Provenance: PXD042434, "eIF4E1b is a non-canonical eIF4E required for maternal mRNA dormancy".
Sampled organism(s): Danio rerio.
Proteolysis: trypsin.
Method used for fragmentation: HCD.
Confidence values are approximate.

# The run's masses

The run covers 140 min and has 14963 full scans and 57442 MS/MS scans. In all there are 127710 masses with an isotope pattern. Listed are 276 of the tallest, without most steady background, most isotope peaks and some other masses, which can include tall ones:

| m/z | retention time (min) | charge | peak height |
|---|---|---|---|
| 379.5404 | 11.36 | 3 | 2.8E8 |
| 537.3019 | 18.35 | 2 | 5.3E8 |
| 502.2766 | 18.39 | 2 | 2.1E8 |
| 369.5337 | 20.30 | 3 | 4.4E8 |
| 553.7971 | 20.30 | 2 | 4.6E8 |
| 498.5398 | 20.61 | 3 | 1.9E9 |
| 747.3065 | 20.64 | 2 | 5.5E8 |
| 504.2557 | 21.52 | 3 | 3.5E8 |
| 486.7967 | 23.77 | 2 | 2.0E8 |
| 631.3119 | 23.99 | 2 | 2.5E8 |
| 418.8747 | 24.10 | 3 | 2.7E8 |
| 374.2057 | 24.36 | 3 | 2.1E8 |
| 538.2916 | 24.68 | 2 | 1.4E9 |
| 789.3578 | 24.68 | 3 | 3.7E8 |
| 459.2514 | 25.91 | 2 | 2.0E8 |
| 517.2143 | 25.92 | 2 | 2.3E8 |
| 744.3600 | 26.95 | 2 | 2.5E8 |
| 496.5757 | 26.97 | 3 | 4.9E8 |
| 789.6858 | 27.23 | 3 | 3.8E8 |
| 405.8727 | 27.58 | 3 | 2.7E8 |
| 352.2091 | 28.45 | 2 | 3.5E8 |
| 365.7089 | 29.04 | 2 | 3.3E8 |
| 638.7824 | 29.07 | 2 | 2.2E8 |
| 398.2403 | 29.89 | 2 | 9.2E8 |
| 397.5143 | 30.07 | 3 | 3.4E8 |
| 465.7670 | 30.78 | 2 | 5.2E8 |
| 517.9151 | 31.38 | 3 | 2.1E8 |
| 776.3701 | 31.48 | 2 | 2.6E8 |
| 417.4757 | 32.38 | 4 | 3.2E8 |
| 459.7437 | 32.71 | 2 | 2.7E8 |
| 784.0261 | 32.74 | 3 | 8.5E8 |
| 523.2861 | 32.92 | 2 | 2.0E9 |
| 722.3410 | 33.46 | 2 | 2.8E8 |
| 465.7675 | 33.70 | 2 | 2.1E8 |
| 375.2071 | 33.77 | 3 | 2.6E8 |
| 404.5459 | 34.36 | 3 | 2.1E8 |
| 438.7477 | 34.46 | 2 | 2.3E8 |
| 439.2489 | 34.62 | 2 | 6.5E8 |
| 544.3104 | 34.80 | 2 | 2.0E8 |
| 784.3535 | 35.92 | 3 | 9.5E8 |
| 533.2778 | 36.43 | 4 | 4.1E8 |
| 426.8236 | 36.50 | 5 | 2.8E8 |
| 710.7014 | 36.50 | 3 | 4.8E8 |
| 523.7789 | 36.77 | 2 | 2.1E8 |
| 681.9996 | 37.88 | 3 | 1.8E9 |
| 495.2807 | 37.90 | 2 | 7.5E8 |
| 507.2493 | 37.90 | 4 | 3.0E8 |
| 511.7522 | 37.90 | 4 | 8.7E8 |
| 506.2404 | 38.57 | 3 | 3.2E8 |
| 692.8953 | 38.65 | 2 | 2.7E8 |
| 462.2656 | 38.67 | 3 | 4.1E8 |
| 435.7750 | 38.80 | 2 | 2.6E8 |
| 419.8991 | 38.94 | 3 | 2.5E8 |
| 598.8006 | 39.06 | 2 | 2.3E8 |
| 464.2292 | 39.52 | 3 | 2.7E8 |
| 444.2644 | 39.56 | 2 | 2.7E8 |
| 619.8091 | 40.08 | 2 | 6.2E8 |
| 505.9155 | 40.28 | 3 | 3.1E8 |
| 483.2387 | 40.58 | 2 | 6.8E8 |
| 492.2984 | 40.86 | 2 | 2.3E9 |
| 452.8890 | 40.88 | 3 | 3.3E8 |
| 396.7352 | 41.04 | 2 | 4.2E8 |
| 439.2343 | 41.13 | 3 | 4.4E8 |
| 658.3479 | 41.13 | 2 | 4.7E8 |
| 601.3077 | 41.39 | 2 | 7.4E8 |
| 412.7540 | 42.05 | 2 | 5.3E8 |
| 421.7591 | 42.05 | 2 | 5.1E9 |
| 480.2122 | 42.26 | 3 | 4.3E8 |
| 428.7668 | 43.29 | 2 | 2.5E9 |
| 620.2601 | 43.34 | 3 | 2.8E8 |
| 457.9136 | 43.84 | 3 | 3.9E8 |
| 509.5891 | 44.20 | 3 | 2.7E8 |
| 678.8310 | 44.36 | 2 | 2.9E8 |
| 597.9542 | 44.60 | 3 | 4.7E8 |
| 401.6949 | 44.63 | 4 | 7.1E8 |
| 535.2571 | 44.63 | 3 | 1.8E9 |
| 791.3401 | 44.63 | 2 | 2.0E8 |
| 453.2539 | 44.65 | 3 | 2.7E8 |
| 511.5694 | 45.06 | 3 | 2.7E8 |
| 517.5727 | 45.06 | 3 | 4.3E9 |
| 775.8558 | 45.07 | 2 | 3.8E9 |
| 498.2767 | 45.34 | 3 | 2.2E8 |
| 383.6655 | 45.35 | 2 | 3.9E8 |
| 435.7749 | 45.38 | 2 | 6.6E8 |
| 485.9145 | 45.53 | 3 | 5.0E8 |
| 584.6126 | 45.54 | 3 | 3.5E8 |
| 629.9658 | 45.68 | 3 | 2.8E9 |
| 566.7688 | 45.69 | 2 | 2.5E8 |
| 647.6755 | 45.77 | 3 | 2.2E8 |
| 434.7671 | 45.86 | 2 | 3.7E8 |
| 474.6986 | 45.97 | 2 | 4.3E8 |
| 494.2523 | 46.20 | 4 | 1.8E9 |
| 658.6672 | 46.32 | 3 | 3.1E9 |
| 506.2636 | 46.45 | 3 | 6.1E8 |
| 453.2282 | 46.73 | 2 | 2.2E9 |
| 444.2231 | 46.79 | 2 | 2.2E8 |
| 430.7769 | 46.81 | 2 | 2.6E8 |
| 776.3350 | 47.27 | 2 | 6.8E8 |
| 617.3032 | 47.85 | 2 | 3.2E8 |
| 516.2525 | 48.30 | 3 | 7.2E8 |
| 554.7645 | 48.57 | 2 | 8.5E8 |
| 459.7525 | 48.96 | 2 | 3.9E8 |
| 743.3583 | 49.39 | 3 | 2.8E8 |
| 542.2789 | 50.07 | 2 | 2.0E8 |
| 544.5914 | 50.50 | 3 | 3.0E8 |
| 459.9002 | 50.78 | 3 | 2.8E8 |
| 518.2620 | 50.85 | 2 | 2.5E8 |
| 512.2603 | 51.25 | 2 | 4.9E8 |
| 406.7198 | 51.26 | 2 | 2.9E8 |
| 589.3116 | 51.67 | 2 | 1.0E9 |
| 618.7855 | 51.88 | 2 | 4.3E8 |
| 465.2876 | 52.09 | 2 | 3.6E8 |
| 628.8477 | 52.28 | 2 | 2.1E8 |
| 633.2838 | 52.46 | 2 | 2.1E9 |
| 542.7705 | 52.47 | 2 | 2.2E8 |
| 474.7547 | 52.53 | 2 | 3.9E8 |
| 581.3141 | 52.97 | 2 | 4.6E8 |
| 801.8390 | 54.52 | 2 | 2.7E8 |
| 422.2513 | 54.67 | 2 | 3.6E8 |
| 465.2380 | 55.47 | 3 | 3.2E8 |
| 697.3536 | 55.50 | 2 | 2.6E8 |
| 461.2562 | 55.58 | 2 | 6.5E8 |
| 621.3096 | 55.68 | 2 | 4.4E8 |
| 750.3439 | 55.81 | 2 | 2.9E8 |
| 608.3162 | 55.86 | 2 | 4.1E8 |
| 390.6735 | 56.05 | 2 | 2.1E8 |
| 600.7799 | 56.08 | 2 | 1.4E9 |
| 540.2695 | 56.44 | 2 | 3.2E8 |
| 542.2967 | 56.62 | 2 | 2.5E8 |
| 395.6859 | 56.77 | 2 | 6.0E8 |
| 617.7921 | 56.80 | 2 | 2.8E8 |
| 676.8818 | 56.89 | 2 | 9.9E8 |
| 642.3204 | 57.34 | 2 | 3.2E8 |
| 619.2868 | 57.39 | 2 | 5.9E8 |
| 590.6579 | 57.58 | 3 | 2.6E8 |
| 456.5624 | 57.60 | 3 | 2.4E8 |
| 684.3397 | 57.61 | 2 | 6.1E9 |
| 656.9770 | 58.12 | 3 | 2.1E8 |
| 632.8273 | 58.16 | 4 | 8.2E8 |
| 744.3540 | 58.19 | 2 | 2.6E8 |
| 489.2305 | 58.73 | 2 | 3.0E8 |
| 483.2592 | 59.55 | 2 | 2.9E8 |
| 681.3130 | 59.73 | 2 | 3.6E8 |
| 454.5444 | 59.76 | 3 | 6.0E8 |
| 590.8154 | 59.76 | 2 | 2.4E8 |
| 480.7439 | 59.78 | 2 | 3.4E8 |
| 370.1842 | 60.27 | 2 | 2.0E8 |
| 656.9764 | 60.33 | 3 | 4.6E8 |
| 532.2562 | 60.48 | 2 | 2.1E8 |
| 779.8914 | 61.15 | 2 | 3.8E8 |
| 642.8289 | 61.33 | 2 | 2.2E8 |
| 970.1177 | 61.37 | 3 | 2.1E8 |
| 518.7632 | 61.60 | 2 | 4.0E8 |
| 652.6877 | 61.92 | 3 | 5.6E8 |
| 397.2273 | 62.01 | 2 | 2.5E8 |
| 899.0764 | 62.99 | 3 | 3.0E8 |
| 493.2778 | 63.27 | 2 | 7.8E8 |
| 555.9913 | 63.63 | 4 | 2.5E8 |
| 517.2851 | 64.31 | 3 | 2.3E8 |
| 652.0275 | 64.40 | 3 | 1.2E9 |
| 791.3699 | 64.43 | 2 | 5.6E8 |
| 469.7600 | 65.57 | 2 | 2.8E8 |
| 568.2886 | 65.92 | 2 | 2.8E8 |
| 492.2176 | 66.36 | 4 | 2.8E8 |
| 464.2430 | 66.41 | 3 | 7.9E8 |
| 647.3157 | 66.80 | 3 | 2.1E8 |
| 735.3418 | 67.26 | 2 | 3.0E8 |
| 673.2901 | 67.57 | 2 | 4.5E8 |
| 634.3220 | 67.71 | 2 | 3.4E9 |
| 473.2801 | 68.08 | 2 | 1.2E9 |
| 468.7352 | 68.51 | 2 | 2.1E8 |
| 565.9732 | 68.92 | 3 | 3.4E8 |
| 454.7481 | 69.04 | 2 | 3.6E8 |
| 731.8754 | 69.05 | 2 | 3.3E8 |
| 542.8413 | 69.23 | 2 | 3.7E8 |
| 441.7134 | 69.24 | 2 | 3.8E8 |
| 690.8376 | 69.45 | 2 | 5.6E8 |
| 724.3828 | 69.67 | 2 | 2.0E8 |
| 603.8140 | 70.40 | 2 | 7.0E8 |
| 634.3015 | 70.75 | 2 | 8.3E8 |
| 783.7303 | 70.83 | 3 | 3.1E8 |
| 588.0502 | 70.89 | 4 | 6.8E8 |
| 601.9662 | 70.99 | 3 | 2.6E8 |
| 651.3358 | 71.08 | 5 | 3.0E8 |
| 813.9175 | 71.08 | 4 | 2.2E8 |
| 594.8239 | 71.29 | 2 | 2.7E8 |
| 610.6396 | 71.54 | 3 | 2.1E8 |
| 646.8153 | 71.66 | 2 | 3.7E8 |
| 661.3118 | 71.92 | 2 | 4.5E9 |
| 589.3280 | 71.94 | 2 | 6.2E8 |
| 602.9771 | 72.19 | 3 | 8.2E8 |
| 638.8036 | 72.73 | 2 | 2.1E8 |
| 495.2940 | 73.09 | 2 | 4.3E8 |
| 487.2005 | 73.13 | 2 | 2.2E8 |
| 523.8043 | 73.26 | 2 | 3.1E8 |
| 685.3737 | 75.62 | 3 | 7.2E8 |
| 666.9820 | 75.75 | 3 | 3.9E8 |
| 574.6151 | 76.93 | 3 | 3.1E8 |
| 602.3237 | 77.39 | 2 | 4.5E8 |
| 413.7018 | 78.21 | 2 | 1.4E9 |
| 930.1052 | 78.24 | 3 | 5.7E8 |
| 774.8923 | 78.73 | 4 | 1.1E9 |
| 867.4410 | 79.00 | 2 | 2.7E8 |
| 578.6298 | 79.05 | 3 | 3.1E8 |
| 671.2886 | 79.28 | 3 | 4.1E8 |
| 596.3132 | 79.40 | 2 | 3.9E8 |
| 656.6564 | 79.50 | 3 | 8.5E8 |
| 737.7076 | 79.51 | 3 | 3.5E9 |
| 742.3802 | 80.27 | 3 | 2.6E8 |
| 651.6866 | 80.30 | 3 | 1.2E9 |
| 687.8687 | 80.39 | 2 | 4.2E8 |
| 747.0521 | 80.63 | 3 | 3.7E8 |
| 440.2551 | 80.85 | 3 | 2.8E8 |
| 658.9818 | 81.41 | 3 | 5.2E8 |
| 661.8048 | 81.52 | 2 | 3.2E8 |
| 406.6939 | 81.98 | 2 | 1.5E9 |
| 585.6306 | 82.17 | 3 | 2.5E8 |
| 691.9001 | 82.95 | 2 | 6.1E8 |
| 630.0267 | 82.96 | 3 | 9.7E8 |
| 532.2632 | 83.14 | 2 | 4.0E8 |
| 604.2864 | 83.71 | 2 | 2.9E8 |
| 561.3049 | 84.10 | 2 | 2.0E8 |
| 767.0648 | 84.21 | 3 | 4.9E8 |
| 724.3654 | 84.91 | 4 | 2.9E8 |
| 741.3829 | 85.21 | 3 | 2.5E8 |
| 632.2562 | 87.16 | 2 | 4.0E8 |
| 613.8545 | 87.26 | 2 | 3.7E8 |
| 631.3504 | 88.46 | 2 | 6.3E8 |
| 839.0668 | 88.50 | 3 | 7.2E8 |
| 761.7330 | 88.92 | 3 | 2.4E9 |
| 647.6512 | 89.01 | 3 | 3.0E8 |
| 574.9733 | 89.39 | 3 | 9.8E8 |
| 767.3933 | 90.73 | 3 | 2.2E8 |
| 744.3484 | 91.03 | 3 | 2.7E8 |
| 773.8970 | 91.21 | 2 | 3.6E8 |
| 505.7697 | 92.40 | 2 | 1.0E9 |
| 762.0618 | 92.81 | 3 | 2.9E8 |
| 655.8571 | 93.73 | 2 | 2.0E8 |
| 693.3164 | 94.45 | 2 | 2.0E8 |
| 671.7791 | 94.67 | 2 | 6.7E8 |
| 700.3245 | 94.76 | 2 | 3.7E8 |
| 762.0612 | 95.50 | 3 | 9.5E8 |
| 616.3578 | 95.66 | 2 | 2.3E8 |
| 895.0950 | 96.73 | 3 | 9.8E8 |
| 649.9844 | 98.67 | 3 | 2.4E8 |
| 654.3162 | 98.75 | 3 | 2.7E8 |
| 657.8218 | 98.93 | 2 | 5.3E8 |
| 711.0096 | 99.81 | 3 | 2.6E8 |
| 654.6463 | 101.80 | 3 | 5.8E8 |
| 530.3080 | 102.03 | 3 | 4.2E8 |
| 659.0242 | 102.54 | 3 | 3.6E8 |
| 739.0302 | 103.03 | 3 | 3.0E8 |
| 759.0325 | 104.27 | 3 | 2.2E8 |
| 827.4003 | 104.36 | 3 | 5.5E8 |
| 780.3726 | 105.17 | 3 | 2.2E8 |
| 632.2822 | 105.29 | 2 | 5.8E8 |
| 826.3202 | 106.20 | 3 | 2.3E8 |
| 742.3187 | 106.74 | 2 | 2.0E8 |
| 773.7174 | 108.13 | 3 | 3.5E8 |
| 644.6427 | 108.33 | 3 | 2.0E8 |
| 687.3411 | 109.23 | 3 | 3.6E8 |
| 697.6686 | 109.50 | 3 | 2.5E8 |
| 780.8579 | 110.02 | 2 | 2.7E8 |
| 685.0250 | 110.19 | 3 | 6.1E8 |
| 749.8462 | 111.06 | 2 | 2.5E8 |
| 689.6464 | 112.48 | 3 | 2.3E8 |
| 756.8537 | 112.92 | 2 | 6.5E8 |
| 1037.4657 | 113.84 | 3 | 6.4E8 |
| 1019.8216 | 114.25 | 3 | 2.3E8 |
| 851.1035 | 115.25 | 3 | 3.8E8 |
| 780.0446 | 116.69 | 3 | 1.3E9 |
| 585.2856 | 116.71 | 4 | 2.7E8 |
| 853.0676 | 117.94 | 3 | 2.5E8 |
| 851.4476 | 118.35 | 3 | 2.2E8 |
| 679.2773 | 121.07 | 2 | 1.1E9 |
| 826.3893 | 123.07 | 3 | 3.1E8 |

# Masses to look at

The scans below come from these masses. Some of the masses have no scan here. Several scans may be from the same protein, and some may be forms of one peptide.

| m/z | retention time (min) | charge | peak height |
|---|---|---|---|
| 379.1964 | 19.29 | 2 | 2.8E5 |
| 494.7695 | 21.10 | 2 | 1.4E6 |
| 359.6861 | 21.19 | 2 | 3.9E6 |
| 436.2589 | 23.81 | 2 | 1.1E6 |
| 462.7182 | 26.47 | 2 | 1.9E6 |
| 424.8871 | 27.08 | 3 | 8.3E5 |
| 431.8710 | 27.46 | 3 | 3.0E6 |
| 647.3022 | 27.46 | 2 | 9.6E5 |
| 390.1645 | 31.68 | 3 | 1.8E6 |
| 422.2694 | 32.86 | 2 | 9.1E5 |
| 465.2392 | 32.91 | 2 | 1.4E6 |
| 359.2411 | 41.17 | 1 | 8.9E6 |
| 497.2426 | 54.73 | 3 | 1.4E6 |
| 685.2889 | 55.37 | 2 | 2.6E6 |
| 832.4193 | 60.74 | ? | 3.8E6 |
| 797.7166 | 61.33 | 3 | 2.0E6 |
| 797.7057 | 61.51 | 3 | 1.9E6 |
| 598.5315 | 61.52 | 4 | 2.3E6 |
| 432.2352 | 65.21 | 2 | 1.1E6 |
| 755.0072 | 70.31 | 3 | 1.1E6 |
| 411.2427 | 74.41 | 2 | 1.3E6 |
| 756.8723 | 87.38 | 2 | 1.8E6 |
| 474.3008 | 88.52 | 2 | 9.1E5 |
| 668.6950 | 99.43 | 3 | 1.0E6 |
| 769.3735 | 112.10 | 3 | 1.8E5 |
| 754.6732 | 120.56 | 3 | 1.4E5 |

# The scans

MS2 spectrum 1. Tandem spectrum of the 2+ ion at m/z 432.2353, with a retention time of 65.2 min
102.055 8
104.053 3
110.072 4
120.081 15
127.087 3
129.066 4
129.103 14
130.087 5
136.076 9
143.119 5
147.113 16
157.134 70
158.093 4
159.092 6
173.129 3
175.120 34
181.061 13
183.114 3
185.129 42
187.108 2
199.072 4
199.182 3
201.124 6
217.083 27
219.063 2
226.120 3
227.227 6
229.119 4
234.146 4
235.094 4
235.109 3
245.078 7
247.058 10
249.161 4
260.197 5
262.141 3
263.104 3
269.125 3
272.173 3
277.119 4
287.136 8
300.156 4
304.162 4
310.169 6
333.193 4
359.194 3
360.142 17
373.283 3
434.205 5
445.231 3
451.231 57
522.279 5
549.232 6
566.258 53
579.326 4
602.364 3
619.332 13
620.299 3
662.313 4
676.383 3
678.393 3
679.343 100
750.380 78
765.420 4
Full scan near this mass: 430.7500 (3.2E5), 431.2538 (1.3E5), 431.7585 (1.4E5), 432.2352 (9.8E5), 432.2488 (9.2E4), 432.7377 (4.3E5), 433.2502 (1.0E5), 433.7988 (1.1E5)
Sequences that fit:
* LALDFER (0.95)
Fragment matches:
- 175.120: y1
- 304.162: y2
- 451.231: y3
- 566.258: y4
- 679.343: y5
- 750.380: y6
- 185.129: b2
- 158.093: y1-NH3
- 287.136: y2-NH3
- 434.205: y3-NH3
- 549.232: y4-NH3
- 662.313: y5-NH3
- 157.134: a2
- 201.124: internal LD-CO
- 229.119: internal LD
- 235.109: internal DF-CO
- 263.104: internal DF
- 277.119: internal FE
- 300.156: internal ALD
- 102.055: imm E
- 120.081: imm F

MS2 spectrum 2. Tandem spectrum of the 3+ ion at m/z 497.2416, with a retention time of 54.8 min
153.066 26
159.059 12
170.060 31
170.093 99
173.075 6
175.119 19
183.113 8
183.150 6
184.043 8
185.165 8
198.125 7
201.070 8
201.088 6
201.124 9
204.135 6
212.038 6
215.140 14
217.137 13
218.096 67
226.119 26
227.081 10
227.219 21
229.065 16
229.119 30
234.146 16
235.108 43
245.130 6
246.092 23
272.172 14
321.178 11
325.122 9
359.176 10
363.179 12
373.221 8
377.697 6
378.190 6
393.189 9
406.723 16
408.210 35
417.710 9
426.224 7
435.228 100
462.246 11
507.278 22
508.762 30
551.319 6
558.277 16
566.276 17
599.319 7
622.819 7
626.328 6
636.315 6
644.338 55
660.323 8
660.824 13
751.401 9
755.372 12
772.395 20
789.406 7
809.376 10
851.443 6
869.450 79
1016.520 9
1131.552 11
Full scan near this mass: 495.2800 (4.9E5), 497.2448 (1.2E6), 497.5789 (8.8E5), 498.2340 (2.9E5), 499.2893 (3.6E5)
Sequences that fit:
* NMLDFPQHVSSSK (0.99)
Fragment matches:
- 234.146: y2
- 321.178: y3
- 408.210: y4
- 507.278: y5
- 644.338: y6
- 772.395: y7
- 869.450: y8
- 435.228: y8(2+)
- 1016.520: y9
- 508.762: y9(2+)
- 1131.552: y10
- 566.276: y10(2+)
- 622.819: y11(2+)
- 246.092: b2
- 359.176: b3
- 626.328: y6-H2O
- 755.372: y7-NH3
- 377.697: y7-H2O(2+)
- 378.190: y7-NH3(2+)
- 851.443: y8-H2O
- 426.224: y8-H2O(2+)
- 229.065: b2-NH3
- 218.096: a2
- 198.125: internal PQ-CO
- 201.124: internal LD-CO
- 226.119: internal PQ
- 229.119: internal LD
- 245.130: internal FP
- 363.179: internal PQH
- 462.246: internal PQHV
- 636.315: internal PQHVSS

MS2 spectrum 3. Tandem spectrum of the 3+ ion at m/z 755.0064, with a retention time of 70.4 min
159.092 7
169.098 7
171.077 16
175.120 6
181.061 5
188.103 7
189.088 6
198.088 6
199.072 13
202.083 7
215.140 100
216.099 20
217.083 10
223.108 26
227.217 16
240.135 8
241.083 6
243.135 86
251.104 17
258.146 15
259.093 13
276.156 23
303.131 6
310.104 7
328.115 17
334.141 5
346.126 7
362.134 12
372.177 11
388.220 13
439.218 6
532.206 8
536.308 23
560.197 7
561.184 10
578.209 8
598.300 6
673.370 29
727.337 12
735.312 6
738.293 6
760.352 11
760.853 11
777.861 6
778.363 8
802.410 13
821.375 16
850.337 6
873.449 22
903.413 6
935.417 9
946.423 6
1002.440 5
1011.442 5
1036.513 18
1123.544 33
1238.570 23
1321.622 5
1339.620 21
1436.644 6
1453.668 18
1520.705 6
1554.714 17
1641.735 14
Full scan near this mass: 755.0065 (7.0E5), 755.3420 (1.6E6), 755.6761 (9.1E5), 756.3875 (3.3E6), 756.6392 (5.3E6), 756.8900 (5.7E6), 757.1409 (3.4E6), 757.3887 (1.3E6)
Sequences that fit:
* IEESYSTNTDSYAEHFIEK (0.99)
Fragment matches:
- 276.156: y2
- 536.308: y4
- 673.370: y5
- 802.410: y6
- 873.449: y7
- 1036.513: y8
- 1123.544: y9
- 1238.570: y10
- 1339.620: y11
- 1453.668: y12
- 727.337: y12(2+)
- 1554.714: y13
- 777.861: y13(2+)
- 1641.735: y14
- 821.375: y14(2+)
- 946.423: y16(2+)
- 243.135: b2
- 372.177: b3
- 258.146: y2-H2O
- 1321.622: y11-H2O
- 1436.644: y12-NH3
- 1002.440: y17-NH3(2+)
- 215.140: a2
- 171.077: internal ST-H2O
- 188.103: internal TN-CO
- 189.088: internal ST
- 198.088: internal TN-H2O
- 199.072: internal ES-H2O
- 216.099: internal TN
- 217.083: internal ES
- 223.108: internal SY-CO
- 241.083: internal EE-H2O
- 251.104: internal SY
- 259.093: internal EE
- 303.131: internal STN
- 328.115: internal EES-H2O
- 346.126: internal EES
- 778.363: y13(2+) 13C

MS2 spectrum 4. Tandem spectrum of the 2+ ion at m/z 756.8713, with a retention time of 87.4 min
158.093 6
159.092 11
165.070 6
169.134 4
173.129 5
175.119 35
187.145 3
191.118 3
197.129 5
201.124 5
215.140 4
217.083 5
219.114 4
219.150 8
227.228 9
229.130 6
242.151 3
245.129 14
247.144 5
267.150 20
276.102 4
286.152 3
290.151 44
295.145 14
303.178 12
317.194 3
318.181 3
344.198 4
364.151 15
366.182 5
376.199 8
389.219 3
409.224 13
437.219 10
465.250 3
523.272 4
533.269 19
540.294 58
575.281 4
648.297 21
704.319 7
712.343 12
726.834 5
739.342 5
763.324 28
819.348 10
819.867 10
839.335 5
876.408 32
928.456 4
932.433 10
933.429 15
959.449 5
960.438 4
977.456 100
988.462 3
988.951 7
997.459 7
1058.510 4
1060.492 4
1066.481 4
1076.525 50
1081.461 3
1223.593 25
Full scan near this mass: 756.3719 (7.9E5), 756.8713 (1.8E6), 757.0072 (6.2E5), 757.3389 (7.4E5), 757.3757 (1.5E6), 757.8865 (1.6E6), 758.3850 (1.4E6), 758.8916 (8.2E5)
Sequences that fit:
* AAFFVTLDDTEQR (0.99)
Fragment matches:
- 175.119: y1
- 303.178: y2
- 533.269: y4
- 648.297: y5
- 763.324: y6
- 876.408: y7
- 977.456: y8
- 1076.525: y9
- 1223.593: y10
- 290.151: b3
- 437.219: b4
- 158.093: y1-NH3
- 286.152: y2-NH3
- 959.449: y8-H2O
- 960.438: y8-NH3
- 1058.510: y9-H2O
- 712.343: y12-H2O(2+)
- 409.224: a4
- 173.129: internal VT-CO
- 187.145: internal TL-CO
- 191.118: internal AF-CO
- 197.129: internal TL-H2O
- 201.124: internal VT
- 215.140: internal TL
- 217.083: internal DT
- 219.114: internal AF
- 219.150: internal FV-CO
- 247.144: internal FV
- 267.150: internal FF-CO
- 295.145: internal FF
- 366.182: internal AFF
- 465.250: internal AFFV

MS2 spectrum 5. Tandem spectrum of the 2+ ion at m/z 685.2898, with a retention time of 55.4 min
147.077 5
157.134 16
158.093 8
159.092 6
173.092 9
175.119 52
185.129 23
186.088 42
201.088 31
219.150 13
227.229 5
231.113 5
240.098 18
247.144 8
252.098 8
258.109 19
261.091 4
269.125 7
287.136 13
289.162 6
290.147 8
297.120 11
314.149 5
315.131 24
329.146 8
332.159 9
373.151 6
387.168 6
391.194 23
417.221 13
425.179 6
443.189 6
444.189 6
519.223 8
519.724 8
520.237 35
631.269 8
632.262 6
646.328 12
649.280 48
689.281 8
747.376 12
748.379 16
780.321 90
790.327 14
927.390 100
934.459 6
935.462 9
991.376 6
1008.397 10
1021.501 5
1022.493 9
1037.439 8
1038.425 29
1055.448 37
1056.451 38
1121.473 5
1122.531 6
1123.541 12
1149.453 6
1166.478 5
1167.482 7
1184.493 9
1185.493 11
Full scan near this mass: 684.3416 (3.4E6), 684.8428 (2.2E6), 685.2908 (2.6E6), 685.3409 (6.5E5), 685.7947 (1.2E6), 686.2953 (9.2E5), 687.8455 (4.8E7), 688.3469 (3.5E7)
Sequences that fit:
* GGAEQFMEETDR (0.99)
Fragment matches:
- 175.119: y1
- 290.147: y2
- 391.194: y3
- 520.237: y4
- 649.280: y5
- 780.321: y6
- 927.390: y7
- 1055.448: y8
- 1184.493: y9
- 186.088: b3
- 315.131: b4
- 443.189: b5
- 631.269: y5-H2O
- 1037.439: y8-H2O
- 1038.425: y8-NH3
- 519.223: y8-H2O(2+)
- 1166.478: y9-H2O
- 297.120: b4-H2O
- 425.179: b5-H2O
- 158.093: a3
- 287.136: a4
- 173.092: internal AE-CO
- 201.088: internal AE
- 240.098: internal EQ-H2O
- 258.109: internal EQ
- 261.091: internal ME
- 329.146: internal AEQ
- 519.724: y8-H2O(2+) 13C
- 1056.451: y8 13C
- 1185.493: y9 13C

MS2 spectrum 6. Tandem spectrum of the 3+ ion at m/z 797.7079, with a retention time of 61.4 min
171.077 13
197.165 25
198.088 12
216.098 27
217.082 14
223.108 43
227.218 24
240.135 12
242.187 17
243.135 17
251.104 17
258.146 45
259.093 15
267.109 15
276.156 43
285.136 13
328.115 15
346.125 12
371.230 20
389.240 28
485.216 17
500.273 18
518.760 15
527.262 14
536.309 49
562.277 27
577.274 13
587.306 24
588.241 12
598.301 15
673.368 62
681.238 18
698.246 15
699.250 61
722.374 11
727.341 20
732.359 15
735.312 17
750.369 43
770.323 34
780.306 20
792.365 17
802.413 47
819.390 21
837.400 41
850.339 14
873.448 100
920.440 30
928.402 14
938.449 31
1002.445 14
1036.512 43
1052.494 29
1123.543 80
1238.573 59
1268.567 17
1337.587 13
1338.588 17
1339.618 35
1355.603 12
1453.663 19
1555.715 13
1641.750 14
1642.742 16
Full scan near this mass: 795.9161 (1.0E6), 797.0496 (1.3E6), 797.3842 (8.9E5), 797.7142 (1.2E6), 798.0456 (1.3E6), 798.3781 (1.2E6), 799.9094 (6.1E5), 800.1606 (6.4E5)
Against scan 3, the neutral mass is about 128.10 Da heavier. Recurring here: that scan's y7, y8, y9, y10, y11, y12, y12(2+) and y14. Shifted by that mass: that scan's b2 to 371.230 (b3 here), b3 to 500.273 (b4 here).
Sequences that fit:
* KIEESYSTNTDSYAEHFIEK (0.99)
Fragment matches:
- 276.156: y2
- 389.240: y3
- 536.309: y4
- 673.368: y5
- 802.413: y6
- 873.448: y7
- 1036.512: y8
- 518.760: y8(2+)
- 1123.543: y9
- 562.277: y9(2+)
- 1238.573: y10
- 1339.618: y11
- 1453.663: y12
- 727.341: y12(2+)
- 1641.750: y14
- 242.187: b2
- 371.230: b3
- 500.273: b4
- 587.306: b5
- 750.369: b6
- 837.400: b7
- 938.449: b8
- 1052.494: b9
- 577.274: b10(2+)
- 1268.567: b11
- 1355.603: b12
- 928.402: b16(2+)
- 258.146: y2-H2O
- 732.359: b6-H2O
- 819.390: b7-H2O
- 920.440: b8-H2O
- 1337.587: b12-H2O
- 722.374: a6
- 198.088: internal TN-H2O
- 216.098: internal TN
- 217.082: internal ES
- 223.108: internal SY-CO
- 243.135: internal IE
- 251.104: internal SY
- 259.093: internal EE
- 267.109: internal EH
- 285.136: internal HF
- 328.115: internal EES-H2O
- 346.125: internal EES
- 485.216: internal AEHF
- 527.262: internal EHFI
- 1338.588: b12-H2O 13C
- 1642.742: y14 13C

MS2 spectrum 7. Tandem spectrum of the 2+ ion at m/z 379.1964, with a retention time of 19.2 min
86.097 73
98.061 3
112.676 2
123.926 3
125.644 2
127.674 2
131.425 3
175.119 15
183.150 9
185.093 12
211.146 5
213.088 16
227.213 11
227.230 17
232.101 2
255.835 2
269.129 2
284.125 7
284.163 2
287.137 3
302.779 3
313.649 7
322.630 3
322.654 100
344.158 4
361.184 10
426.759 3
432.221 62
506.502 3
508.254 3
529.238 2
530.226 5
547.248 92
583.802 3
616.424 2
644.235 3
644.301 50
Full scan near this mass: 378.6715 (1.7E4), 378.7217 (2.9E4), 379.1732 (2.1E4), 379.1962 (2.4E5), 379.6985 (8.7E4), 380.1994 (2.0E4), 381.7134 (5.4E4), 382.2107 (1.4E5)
Sequences that fit:
* LPDAGER (0.99)
Fragment matches:
- 175.119: y1
- 361.184: y3
- 432.221: y4
- 547.248: y5
- 644.301: y6
- 322.654: y6(2+)
- 211.146: b2
- 287.137: y2-NH3
- 344.158: y3-NH3
- 529.238: y5-H2O
- 530.226: y5-NH3
- 313.649: y6-H2O(2+)
- 183.150: a2
- 185.093: internal PD-CO
- 213.088: internal PD
- 284.125: internal PDA
- 86.097: imm L/I

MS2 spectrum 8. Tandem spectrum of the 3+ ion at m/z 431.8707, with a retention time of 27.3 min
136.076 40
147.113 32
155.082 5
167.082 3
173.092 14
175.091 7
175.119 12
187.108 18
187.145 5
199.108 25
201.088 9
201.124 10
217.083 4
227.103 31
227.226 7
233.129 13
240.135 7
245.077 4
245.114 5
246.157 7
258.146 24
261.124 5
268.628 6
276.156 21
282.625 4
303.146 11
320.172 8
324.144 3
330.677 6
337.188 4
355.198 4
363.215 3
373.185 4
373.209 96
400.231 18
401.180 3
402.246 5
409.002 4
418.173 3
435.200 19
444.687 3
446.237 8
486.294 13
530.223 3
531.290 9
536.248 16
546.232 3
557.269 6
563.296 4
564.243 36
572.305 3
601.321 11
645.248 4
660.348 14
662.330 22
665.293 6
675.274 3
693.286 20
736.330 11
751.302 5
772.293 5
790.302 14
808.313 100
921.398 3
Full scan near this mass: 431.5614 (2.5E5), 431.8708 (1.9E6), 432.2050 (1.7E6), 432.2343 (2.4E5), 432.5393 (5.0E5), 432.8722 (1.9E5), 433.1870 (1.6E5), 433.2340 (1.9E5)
Sequences that fit:
* YRDEEDLPEK (0.99)
Fragment matches:
- 147.113: y1
- 276.156: y2
- 373.209: y3
- 187.108: y3(2+)
- 486.294: y4
- 601.321: y5
- 320.172: b2
- 435.200: b3
- 564.243: b4
- 282.625: b4(2+)
- 693.286: b5
- 808.313: b6
- 921.398: b7
- 258.146: y2-H2O
- 355.198: y3-H2O
- 303.146: b2-NH3
- 418.173: b3-NH3
- 546.232: b4-H2O
- 675.274: b5-H2O
- 790.302: b6-H2O
- 536.248: a4
- 665.293: a5
- 199.108: internal PE-CO
- 217.083: internal DE-CO
- 227.103: internal PE
- 245.077: internal DE
- 401.180: internal RDE
- 530.223: internal RDEE
- 136.076: imm Y

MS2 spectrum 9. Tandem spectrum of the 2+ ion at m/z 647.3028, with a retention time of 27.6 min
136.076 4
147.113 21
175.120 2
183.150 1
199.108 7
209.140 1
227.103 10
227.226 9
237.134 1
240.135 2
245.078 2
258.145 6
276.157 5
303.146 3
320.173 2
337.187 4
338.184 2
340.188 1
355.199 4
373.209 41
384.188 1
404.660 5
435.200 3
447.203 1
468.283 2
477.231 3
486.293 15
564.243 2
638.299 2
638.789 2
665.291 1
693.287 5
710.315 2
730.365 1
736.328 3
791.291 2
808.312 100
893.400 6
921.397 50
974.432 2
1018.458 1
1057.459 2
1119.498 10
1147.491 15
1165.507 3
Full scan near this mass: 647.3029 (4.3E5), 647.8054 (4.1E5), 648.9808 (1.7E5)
Same neutral mass as scan 8, in a different charge state and at about the same time. Shared peaks include that scan's b4, b5, b6, b7, y1, y2, y3 and y4.
Sequences that fit:
* YRDEEDLPEK (0.99)
Fragment matches:
- 147.113: y1
- 276.157: y2
- 373.209: y3
- 486.293: y4
- 730.365: y6
- 974.432: y8
- 320.173: b2
- 435.200: b3
- 564.243: b4
- 693.287: b5
- 808.312: b6
- 404.660: b6(2+)
- 921.397: b7
- 1018.458: b8
- 1147.491: b9
- 258.145: y2-H2O
- 355.199: y3-H2O
- 468.283: y4-H2O
- 303.146: b2-NH3
- 791.291: b6-NH3
- 665.291: a5
- 893.400: a7
- 1119.498: a9
- 638.299: parent-H2O(2+)
- 638.789: parent-NH3(2+)
- 199.108: internal PE-CO
- 227.103: internal PE
- 245.078: internal DE
- 340.188: internal LPE
- 136.076: imm Y

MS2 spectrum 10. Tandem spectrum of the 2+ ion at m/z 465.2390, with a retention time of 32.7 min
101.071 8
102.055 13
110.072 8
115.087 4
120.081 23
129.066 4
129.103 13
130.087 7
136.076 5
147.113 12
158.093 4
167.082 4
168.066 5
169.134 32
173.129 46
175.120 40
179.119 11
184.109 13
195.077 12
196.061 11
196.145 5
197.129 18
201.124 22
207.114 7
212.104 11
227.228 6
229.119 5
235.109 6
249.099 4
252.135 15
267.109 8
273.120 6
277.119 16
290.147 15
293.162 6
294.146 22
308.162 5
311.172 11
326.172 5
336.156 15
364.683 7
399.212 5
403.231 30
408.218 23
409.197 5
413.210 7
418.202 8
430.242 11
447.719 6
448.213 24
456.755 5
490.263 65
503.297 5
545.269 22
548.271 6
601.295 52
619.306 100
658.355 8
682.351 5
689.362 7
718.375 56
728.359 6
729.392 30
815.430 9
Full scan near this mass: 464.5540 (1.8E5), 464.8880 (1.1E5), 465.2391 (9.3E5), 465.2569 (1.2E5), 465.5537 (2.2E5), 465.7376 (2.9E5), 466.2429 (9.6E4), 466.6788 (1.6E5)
Sequences that fit:
* NPVESLDR (0.99)
Fragment matches:
- 175.120: y1
- 290.147: y2
- 403.231: y3
- 490.263: y4
- 619.306: y5
- 718.375: y6
- 815.430: y7
- 408.218: y7(2+)
- 212.104: b2
- 311.172: b3
- 158.093: y1-NH3
- 273.120: y2-NH3
- 601.295: y5-H2O
- 399.212: y7-H2O(2+)
- 195.077: b2-NH3
- 293.162: b3-H2O
- 294.146: b3-NH3
- 184.109: a2
- 169.134: internal PV-CO
- 173.129: internal SL-CO
- 197.129: internal PV
- 201.124: internal SL
- 229.119: internal VE
- 308.162: internal PVE-H2O
- 326.172: internal PVE
- 102.055: imm E

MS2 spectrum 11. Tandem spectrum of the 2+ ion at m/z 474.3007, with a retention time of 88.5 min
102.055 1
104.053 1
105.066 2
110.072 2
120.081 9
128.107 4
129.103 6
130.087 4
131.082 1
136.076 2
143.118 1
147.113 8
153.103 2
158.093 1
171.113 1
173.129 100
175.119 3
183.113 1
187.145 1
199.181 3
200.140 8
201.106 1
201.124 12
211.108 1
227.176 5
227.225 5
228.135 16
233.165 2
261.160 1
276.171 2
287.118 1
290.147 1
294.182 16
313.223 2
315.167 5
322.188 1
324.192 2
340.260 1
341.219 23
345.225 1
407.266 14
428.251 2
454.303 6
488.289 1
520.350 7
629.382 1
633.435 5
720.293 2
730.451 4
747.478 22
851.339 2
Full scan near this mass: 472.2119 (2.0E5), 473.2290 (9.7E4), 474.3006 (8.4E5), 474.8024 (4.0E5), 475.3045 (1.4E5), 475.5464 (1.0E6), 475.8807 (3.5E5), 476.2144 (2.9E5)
Sequences that fit:
* SINLIIFK (0.99)
Fragment matches:
- 147.113: y1
- 294.182: y2
- 407.266: y3
- 520.350: y4
- 633.435: y5
- 747.478: y6
- 201.124: b2
- 315.167: b3
- 428.251: b4
- 129.103: y1-H2O
- 130.087: y1-NH3
- 276.171: y2-H2O
- 730.451: y6-NH3
- 183.113: b2-H2O
- 173.129: a2
- 199.181: internal LI-CO
- 200.140: internal IN-CO
- 227.176: internal LI
- 228.135: internal IN
- 233.165: internal IF-CO
- 261.160: internal IF
- 340.260: internal LII
- 341.219: internal INL
- 454.303: internal INLI
- 120.081: imm F

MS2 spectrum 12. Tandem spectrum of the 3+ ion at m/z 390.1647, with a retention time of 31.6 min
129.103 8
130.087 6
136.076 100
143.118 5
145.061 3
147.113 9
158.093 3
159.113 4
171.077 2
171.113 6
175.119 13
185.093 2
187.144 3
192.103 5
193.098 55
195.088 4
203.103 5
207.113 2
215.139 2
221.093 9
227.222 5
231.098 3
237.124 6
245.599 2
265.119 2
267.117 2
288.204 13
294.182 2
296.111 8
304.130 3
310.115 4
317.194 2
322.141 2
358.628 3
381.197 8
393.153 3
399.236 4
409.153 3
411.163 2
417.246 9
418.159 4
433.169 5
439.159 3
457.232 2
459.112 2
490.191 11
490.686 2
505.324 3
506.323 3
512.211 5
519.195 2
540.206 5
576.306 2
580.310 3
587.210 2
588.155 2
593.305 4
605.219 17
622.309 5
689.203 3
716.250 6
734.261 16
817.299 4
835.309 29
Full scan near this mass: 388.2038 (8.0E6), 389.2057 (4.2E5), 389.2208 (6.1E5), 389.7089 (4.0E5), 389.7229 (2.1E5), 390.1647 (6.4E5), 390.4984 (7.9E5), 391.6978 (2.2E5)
Sequences that fit:
* LGYTEDGHC[+45.9877]K (0.90)
Fragment matches:
- 147.113: y1
- 296.111: y2
- 433.169: y3
- 490.191: y4
- 245.599: y4(2+)
- 605.219: y5
- 734.261: y6
- 835.309: y7
- 418.159: y7(2+)
- 171.113: b2
- 129.103: y1-H2O
- 130.087: y1-NH3
- 587.210: y5-H2O
- 716.250: y6-H2O
- 358.628: y6-H2O(2+)
- 817.299: y7-H2O
- 409.153: y7-H2O(2+)
- 490.686: y8-H2O(2+)
- 519.195: y9-H2O(2+)
- 143.118: a2
- 193.098: internal GY-CO
- 195.088: internal GH
- 203.103: internal TE-CO
- 221.093: internal GY
- 231.098: internal TE
- 237.124: internal YT-CO
- 265.119: internal YT
- 304.130: internal GYT-H2O
- 310.115: internal DGH
- 322.141: internal GYT
- 439.159: internal EDGH
- 459.112: internal DGHC[+45.9877]
- 136.076: imm Y

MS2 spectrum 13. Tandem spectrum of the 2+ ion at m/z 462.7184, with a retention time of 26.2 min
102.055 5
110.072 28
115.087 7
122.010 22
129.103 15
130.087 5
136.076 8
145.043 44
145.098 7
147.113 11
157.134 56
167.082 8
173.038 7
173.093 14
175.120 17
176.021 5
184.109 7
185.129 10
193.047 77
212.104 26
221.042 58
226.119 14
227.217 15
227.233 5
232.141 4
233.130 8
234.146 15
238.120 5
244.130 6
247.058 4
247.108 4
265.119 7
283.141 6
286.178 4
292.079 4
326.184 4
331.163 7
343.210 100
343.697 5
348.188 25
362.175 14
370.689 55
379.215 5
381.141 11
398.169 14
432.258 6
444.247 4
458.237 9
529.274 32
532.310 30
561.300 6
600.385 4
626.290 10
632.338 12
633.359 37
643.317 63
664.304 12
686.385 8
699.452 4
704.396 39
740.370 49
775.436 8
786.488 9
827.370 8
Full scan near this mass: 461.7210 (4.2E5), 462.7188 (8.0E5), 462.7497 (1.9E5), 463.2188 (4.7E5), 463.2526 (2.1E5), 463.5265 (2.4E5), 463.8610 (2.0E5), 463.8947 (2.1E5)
Sequences that fit:
* C[+45.9877]AATALNSK (0.90)
Fragment matches:
- 147.113: y1
- 234.146: y2
- 348.188: y3
- 532.310: y5
- 633.359: y6
- 704.396: y7
- 775.436: y8
- 221.042: b2
- 292.079: b3
- 129.103: y1-H2O
- 130.087: y1-NH3
- 331.163: y3-NH3
- 444.247: y4-NH3
- 686.385: y7-H2O
- 343.697: y7-H2O(2+)
- 379.215: y8-H2O(2+)
- 122.010: a1
- 193.047: a2
- 226.119: internal AAT-H2O
- 244.130: internal AAT
- 286.178: internal TAL

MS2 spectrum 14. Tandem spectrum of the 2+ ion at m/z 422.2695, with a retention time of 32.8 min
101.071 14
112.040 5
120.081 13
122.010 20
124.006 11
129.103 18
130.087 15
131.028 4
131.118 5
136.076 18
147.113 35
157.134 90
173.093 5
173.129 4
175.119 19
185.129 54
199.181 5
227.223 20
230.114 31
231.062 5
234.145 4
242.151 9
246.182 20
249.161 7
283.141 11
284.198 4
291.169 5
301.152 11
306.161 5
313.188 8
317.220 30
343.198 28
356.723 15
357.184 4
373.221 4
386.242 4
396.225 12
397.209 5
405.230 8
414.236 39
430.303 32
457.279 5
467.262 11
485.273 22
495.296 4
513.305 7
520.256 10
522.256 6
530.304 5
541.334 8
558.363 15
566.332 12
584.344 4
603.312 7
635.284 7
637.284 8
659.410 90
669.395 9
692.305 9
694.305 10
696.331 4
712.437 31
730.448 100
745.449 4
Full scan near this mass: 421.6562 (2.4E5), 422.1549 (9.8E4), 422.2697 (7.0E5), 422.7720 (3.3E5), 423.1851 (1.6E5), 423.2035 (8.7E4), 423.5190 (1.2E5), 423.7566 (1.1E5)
Sequences that fit:
* IATQLAVK (0.99)
Fragment matches:
- 147.113: y1
- 246.182: y2
- 317.220: y3
- 430.303: y4
- 558.363: y5
- 659.410: y6
- 730.448: y7
- 185.129: b2
- 414.236: b4
- 129.103: y1-H2O
- 130.087: y1-NH3
- 541.334: y5-NH3
- 712.437: y7-H2O
- 356.723: y7-H2O(2+)
- 396.225: b4-H2O
- 397.209: b4-NH3
- 157.134: a2
- 386.242: a4
- 173.093: internal AT
- 230.114: internal TQ
- 242.151: internal QL
- 283.141: internal ATQ-H2O
- 284.198: internal LAV
- 301.152: internal ATQ
- 313.188: internal QLA
- 343.198: internal TQL
- 101.071: imm Q

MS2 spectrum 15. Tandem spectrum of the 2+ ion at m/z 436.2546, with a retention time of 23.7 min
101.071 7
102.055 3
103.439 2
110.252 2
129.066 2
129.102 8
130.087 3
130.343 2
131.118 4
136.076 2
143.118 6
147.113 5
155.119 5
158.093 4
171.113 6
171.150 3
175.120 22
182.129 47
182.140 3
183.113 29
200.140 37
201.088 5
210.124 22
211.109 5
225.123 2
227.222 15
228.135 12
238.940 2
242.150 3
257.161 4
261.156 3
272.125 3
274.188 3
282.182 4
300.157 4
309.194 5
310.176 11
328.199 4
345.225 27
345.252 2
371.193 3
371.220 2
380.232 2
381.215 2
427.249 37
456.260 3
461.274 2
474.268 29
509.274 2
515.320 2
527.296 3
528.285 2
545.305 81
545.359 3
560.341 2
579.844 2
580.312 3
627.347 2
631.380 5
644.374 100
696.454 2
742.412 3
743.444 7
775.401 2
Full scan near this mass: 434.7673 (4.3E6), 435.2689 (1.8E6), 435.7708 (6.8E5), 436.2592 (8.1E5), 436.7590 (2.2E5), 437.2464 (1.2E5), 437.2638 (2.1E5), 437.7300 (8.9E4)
Sequences that fit:
* QVVAEAVR (0.99)
Fragment matches:
- 175.120: y1
- 274.188: y2
- 345.225: y3
- 474.268: y4
- 545.305: y5
- 644.374: y6
- 743.444: y7
- 228.135: b2
- 158.093: y1-NH3
- 257.161: y2-NH3
- 328.199: y3-NH3
- 456.260: y4-H2O
- 527.296: y5-H2O
- 627.347: y6-NH3
- 210.124: b2-H2O
- 211.109: b2-NH3
- 309.194: b3-H2O
- 310.176: b3-NH3
- 380.232: b4-H2O
- 381.215: b4-NH3
- 509.274: b5-H2O
- 580.312: b6-H2O
- 101.071: a1
- 200.140: a2
- 427.249: parent-H2O(2+)
- 143.118: internal VA-CO
- 171.113: internal VA
- 201.088: internal AE
- 272.125: internal AEA
- 300.157: internal VAE
- 371.193: internal VAEA
- 102.055: imm E

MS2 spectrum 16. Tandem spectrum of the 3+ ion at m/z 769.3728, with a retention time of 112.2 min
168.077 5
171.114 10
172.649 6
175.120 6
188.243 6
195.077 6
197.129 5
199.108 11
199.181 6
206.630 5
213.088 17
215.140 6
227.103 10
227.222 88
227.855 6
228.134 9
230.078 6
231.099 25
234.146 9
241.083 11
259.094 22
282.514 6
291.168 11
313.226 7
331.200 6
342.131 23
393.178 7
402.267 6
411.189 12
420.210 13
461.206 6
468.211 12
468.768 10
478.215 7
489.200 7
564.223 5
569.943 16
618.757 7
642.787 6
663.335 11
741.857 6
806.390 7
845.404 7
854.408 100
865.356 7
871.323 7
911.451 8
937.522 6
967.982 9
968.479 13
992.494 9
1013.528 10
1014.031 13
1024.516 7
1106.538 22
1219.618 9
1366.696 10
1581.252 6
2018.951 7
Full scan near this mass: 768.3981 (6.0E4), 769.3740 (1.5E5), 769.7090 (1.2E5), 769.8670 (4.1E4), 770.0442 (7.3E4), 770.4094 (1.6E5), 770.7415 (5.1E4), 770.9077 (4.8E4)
Sequences that fit:
* EELGGLPEDFLNSLEKDESGK (0.99)
Fragment matches:
- 291.168: y3
- 420.210: y4
- 663.335: y6
- 992.494: y9
- 1106.538: y10
- 1219.618: y11
- 1366.696: y12
- 854.408: y15(2+)
- 967.982: y18(2+)
- 1024.516: y19(2+)
- 259.094: b2
- 845.404: y15-H2O(2+)
- 241.083: b2-H2O
- 411.189: b4-H2O
- 468.211: b5-H2O
- 231.099: a2
- 171.114: internal LG
- 199.108: internal PE-CO
- 227.103: internal PE
- 228.134: internal LN
- 342.131: internal PED
- 489.200: internal PEDF
- 968.479: y18(2+) 13C

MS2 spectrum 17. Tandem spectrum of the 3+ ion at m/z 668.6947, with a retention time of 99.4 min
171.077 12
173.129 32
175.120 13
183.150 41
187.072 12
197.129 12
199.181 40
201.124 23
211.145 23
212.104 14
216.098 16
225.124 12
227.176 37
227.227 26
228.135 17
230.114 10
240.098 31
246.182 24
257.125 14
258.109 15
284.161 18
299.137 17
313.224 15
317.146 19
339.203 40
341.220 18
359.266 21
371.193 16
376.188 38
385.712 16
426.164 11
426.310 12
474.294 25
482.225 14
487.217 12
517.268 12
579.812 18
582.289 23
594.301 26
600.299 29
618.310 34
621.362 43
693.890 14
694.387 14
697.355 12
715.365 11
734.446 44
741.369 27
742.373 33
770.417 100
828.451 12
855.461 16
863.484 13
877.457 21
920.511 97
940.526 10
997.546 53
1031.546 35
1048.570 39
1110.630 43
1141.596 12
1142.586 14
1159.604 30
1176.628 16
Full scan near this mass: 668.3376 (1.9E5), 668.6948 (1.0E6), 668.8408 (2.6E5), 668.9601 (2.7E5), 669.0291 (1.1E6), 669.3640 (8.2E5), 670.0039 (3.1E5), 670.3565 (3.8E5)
Sequences that fit:
* LSTSQTPLQQGELFDLVK (0.99)
Fragment matches:
- 246.182: y2
- 359.266: y3
- 474.294: y4
- 621.362: y5
- 734.446: y6
- 863.484: y7
- 920.511: y8
- 1048.570: y9
- 1176.628: y10
- 693.890: y12(2+)
- 201.124: b2
- 517.268: b5
- 618.310: b6
- 715.365: b7
- 828.451: b8
- 1141.596: b11
- 1031.546: y9-NH3
- 1159.604: y10-NH3
- 579.812: y10-H2O(2+)
- 284.161: b3-H2O
- 371.193: b4-H2O
- 600.299: b6-H2O
- 697.355: b7-H2O
- 173.129: a2
- 183.150: internal PL-CO
- 187.072: internal GE
- 211.145: internal PL
- 212.104: internal QT-H2O
- 216.098: internal SQ
- 230.114: internal QT
- 257.125: internal QQ
- 299.137: internal TSQ-H2O
- 317.146: internal TSQ
- 339.203: internal PLQ
- 376.188: internal LFD
- 694.387: y12(2+) 13C

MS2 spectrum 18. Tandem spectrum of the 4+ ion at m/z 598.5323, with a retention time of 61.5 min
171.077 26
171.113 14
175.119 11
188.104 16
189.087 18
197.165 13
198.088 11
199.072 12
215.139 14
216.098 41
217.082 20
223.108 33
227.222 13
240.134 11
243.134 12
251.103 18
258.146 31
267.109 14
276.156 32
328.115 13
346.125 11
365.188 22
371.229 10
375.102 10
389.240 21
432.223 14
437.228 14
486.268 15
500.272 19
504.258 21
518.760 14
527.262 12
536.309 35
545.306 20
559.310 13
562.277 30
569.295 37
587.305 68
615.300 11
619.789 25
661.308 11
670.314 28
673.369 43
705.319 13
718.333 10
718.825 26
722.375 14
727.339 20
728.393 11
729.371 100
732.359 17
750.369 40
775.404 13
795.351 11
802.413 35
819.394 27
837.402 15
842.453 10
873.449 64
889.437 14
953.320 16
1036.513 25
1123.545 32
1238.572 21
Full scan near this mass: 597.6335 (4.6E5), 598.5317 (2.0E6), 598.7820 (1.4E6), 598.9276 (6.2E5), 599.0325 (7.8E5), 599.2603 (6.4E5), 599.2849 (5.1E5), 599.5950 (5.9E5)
Same neutral mass as scan 6, at another charge and at about the same time. Shared peaks include scan 6's y6, y7, y8, y8(2+), y9, y9(2+), y10 and y12(2+).
Sequences that fit:
* KIEESYSTNTDSYAEHFIEK (0.99)
Fragment matches:
- 276.156: y2
- 389.240: y3
- 536.309: y4
- 673.369: y5
- 802.413: y6
- 873.449: y7
- 437.228: y7(2+)
- 1036.513: y8
- 518.760: y8(2+)
- 1123.545: y9
- 562.277: y9(2+)
- 1238.572: y10
- 619.789: y10(2+)
- 670.314: y11(2+)
- 727.339: y12(2+)
- 371.229: b3
- 500.272: b4
- 587.305: b5
- 750.369: b6
- 837.402: b7
- 795.351: b14(2+)
- 258.146: y2-H2O
- 661.308: y11-H2O(2+)
- 718.333: y12-H2O(2+)
- 718.825: y12-NH3(2+)
- 569.295: b5-H2O
- 732.359: b6-H2O
- 819.394: b7-H2O
- 559.310: a5
- 722.375: a6
- 171.077: internal ST-H2O
- 188.104: internal TN-CO
- 189.087: internal ST
- 198.088: internal TN-H2O
- 199.072: internal ES-H2O
- 215.139: internal IE-CO
- 216.098: internal TN
- 217.082: internal ES
- 223.108: internal SY-CO
- 243.134: internal IE
- 251.103: internal SY
- 267.109: internal EH
- 328.115: internal EES-H2O
- 346.125: internal EES
- 527.262: internal EHFI

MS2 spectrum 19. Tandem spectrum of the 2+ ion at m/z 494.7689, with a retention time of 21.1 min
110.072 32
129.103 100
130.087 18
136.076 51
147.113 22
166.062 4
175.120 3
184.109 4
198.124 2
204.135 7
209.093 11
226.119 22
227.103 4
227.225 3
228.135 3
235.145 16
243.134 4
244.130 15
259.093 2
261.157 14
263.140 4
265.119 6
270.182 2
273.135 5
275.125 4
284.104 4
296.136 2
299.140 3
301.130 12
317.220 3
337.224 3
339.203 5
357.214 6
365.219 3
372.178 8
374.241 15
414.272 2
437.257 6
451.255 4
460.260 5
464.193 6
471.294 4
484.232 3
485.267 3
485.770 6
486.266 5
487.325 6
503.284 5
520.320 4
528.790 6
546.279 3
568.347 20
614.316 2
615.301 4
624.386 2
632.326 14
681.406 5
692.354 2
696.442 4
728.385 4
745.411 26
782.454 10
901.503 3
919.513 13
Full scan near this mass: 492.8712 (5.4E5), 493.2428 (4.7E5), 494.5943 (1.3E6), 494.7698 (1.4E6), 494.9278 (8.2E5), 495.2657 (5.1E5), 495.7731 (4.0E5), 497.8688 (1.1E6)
Sequences that fit:
* DKLEEINK (0.99)
Fragment matches:
- 147.113: y1
- 261.157: y2
- 374.241: y3
- 503.284: y4
- 632.326: y5
- 745.411: y6
- 437.257: y7(2+)
- 244.130: b2
- 357.214: b3
- 615.301: b5
- 728.385: b6
- 129.103: y1-H2O
- 130.087: y1-NH3
- 614.316: y5-H2O
- 226.119: b2-H2O
- 227.103: b2-NH3
- 339.203: b3-H2O
- 485.770: parent-H2O(2+)
- 372.178: internal LEE

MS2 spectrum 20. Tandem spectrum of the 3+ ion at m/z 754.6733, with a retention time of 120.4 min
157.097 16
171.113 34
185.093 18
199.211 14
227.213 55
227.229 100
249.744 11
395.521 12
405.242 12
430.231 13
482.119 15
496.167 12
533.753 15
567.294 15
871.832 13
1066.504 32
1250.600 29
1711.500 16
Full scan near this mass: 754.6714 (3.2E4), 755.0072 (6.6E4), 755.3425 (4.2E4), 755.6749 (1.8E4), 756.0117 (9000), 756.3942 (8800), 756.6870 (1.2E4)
Sequences that fit:
* AVLSC[+45.9877]GSQGYPSPTDWSWFK (0.60)
* something else (0.40)
Fragment matches:
- 567.294: y4
- 1066.504: y8
- 533.753: y8(2+)
- 1250.600: y10
- 171.113: b2

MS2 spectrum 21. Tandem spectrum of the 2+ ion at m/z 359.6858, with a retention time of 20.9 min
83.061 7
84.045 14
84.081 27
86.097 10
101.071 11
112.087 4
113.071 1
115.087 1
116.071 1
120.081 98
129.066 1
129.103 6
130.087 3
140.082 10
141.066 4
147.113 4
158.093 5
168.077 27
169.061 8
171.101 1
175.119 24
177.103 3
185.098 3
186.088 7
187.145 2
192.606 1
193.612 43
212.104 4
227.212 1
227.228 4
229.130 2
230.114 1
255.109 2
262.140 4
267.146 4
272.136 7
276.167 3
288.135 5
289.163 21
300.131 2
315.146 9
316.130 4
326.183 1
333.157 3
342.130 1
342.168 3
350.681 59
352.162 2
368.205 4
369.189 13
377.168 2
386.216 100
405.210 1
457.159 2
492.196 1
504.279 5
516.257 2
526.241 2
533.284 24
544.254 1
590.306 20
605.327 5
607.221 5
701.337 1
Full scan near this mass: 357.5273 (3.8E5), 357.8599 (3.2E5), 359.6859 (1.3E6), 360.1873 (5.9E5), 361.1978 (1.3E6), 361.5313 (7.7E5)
Sequences that fit:
* AGGFPNR (0.98)
Fragment matches:
- 175.119: y1
- 289.163: y2
- 386.216: y3
- 533.284: y4
- 267.146: y4(2+)
- 590.306: y5
- 129.066: b2
- 186.088: b3
- 333.157: b4
- 544.254: b6
- 272.136: y2-NH3
- 368.205: y3-H2O
- 369.189: y3-NH3
- 516.257: y4-NH3
- 168.077: b3-H2O
- 315.146: b4-H2O
- 526.241: b6-H2O
- 101.071: a2
- 158.093: a3
- 350.681: parent-H2O(2+)
- 212.104: internal PN
- 112.087: imm R-NH3
- 120.081: imm F

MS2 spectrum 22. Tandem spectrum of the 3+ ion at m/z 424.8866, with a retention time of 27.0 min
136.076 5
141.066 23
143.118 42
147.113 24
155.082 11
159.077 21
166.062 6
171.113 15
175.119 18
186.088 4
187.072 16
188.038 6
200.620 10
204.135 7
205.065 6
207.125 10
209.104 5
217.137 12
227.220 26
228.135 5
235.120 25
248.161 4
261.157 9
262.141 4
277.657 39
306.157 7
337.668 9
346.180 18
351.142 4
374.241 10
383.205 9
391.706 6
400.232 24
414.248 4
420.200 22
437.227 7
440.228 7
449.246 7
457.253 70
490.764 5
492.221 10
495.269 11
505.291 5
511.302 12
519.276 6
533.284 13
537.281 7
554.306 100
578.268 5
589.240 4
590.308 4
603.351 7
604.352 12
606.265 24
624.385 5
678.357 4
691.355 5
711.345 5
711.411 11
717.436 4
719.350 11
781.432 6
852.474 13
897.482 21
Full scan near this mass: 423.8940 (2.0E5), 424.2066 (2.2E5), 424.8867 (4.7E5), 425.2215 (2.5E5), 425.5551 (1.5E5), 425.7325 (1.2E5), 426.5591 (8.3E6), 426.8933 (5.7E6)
Sequences that fit:
* GEPHANLPGPQR (0.99)
Fragment matches:
- 175.119: y1
- 400.232: y3
- 200.620: y3(2+)
- 457.253: y4
- 554.306: y5
- 277.657: y5(2+)
- 781.432: y7
- 852.474: y8
- 495.269: y9(2+)
- 187.072: b2
- 492.221: b5
- 606.265: b6
- 719.350: b7
- 383.205: y3-NH3
- 440.228: y4-NH3
- 537.281: y5-NH3
- 589.240: b6-NH3
- 159.077: a2
- 578.268: a6
- 691.355: a7
- 155.082: internal PG
- 186.088: internal AN
- 207.125: internal PH-CO
- 209.104: internal HA
- 228.135: internal NL
- 235.120: internal PH
- 306.157: internal PHA
- 420.200: internal PHAN
- 533.284: internal PHANL

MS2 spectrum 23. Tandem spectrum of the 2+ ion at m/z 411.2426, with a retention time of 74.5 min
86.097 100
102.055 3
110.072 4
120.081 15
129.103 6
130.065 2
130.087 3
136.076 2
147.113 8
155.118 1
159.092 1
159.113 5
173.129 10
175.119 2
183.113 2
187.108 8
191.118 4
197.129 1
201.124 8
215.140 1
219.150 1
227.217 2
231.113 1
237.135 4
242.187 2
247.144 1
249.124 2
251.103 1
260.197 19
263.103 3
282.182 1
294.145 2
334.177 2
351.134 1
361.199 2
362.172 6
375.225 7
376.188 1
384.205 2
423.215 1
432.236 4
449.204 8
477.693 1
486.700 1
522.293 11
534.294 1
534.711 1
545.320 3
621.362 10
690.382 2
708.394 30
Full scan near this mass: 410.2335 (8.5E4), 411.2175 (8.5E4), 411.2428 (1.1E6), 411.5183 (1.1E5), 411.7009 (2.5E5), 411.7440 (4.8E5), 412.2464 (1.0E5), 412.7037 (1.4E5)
Sequences that fit:
* ISVFDLK (0.95)
Fragment matches:
- 147.113: y1
- 260.197: y2
- 375.225: y3
- 522.293: y4
- 621.362: y5
- 708.394: y6
- 201.124: b2
- 129.103: y1-H2O
- 130.087: y1-NH3
- 242.187: y2-H2O
- 690.382: y6-H2O
- 183.113: b2-H2O
- 282.182: b3-H2O
- 173.129: a2
- 159.113: internal SV-CO
- 187.108: internal SV
- 219.150: internal VF-CO
- 247.144: internal VF
- 263.103: internal FD
- 334.177: internal SVF
- 362.172: internal VFD
- 376.188: internal FDL
- 449.204: internal SVFD
- 86.097: imm L/I
- 120.081: imm F

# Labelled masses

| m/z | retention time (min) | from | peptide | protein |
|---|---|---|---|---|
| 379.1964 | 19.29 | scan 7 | LPDAGER | bsg |
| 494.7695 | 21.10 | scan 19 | DKLEEINK | aif1l |
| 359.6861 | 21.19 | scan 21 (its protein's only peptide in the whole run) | AGGFPNR | Protocadherin gamma-C3 (A0A286YBK8) (rests on one peptide) |
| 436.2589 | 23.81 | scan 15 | QVVAEAVR | cct7 |
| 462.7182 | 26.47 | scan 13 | C[+45.9877]AATALNSK | cct7 |
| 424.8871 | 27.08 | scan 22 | GEPHANLPGPQR | cpt1aa |
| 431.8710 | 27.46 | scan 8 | YRDEEDLPEK | aif1l |
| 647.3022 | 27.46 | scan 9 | YRDEEDLPEK | aif1l |
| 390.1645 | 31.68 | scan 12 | LGYTEDGHC[+45.9877]K | cpt1aa |
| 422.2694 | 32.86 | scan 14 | IATQLAVK | cct7 |
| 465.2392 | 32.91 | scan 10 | NPVESLDR | cpt1aa |
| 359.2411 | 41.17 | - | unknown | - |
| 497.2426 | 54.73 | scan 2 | NMLDFPQHVSSSK | thop1 |
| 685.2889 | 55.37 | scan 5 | GGAEQFMEETDR | cct7 |
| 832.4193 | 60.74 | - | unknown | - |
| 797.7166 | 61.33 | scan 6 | KIEESYSTNTDSYAEHFIEK | bsg |
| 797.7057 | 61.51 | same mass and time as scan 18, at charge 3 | KIEESYSTNTDSYAEHFIEK | bsg |
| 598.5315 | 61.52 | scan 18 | KIEESYSTNTDSYAEHFIEK | bsg |
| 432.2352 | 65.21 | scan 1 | LALDFER | cpt1aa |
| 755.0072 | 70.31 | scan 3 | IEESYSTNTDSYAEHFIEK | bsg |
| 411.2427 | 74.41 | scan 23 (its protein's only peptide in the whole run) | ISVFDLK | pwp2h (rests on one peptide) |
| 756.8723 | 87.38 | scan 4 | AAFFVTLDDTEQR | cpt1aa |
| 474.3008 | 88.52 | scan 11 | SINLIIFK | cpt1aa |
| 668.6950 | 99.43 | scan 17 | LSTSQTPLQQGELFDLVK | cpt1aa |
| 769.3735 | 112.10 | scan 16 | EELGGLPEDFLNSLEKDESGK | thop1 |
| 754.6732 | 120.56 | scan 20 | AVLSC[+45.9877]GSQGYPSPTDWSWFK (uncertain) | bsg, if the peptide is right |

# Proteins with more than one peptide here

- Scans 1, 4, 10, 11, 12, 17 and 22: 7 peptides of Carnitine palmitoyltransferase 1Aa (Liver) isoform X1 (cpt1aa, A0AC58FZ10). These scans cover residues 207-213, 416-428, 433-440, 458-465, 498-519 and 685-702 of its 774 residues.
- Scans 2 and 16: 2 peptides of Thimet oligopeptidase isoform X1 (thop1, A0AC58GQ34). These scans cover residues 98-110 and 212-232 of its 707 residues.
- Scans 3, 6, 7 and 18: 3 peptides of Basigin (bsg, A0A0R4ICR8). These scans cover residues 180-199 and 265-271 of its 392 residues. Scan 20 may belong here too.
- Scans 5, 13, 14 and 15: 4 peptides of T-complex protein 1 subunit eta (cct7, Q8JHG7). These scans cover residues 30-37, 127-134, 158-166 and 376-387 of its 547 residues.
- Scans 8, 9 and 19: 2 peptides of Allograft inflammatory factor 1-like (aif1l, Q6PBZ5). These scans cover residues 22-29 and 37-46 of its 148 residues.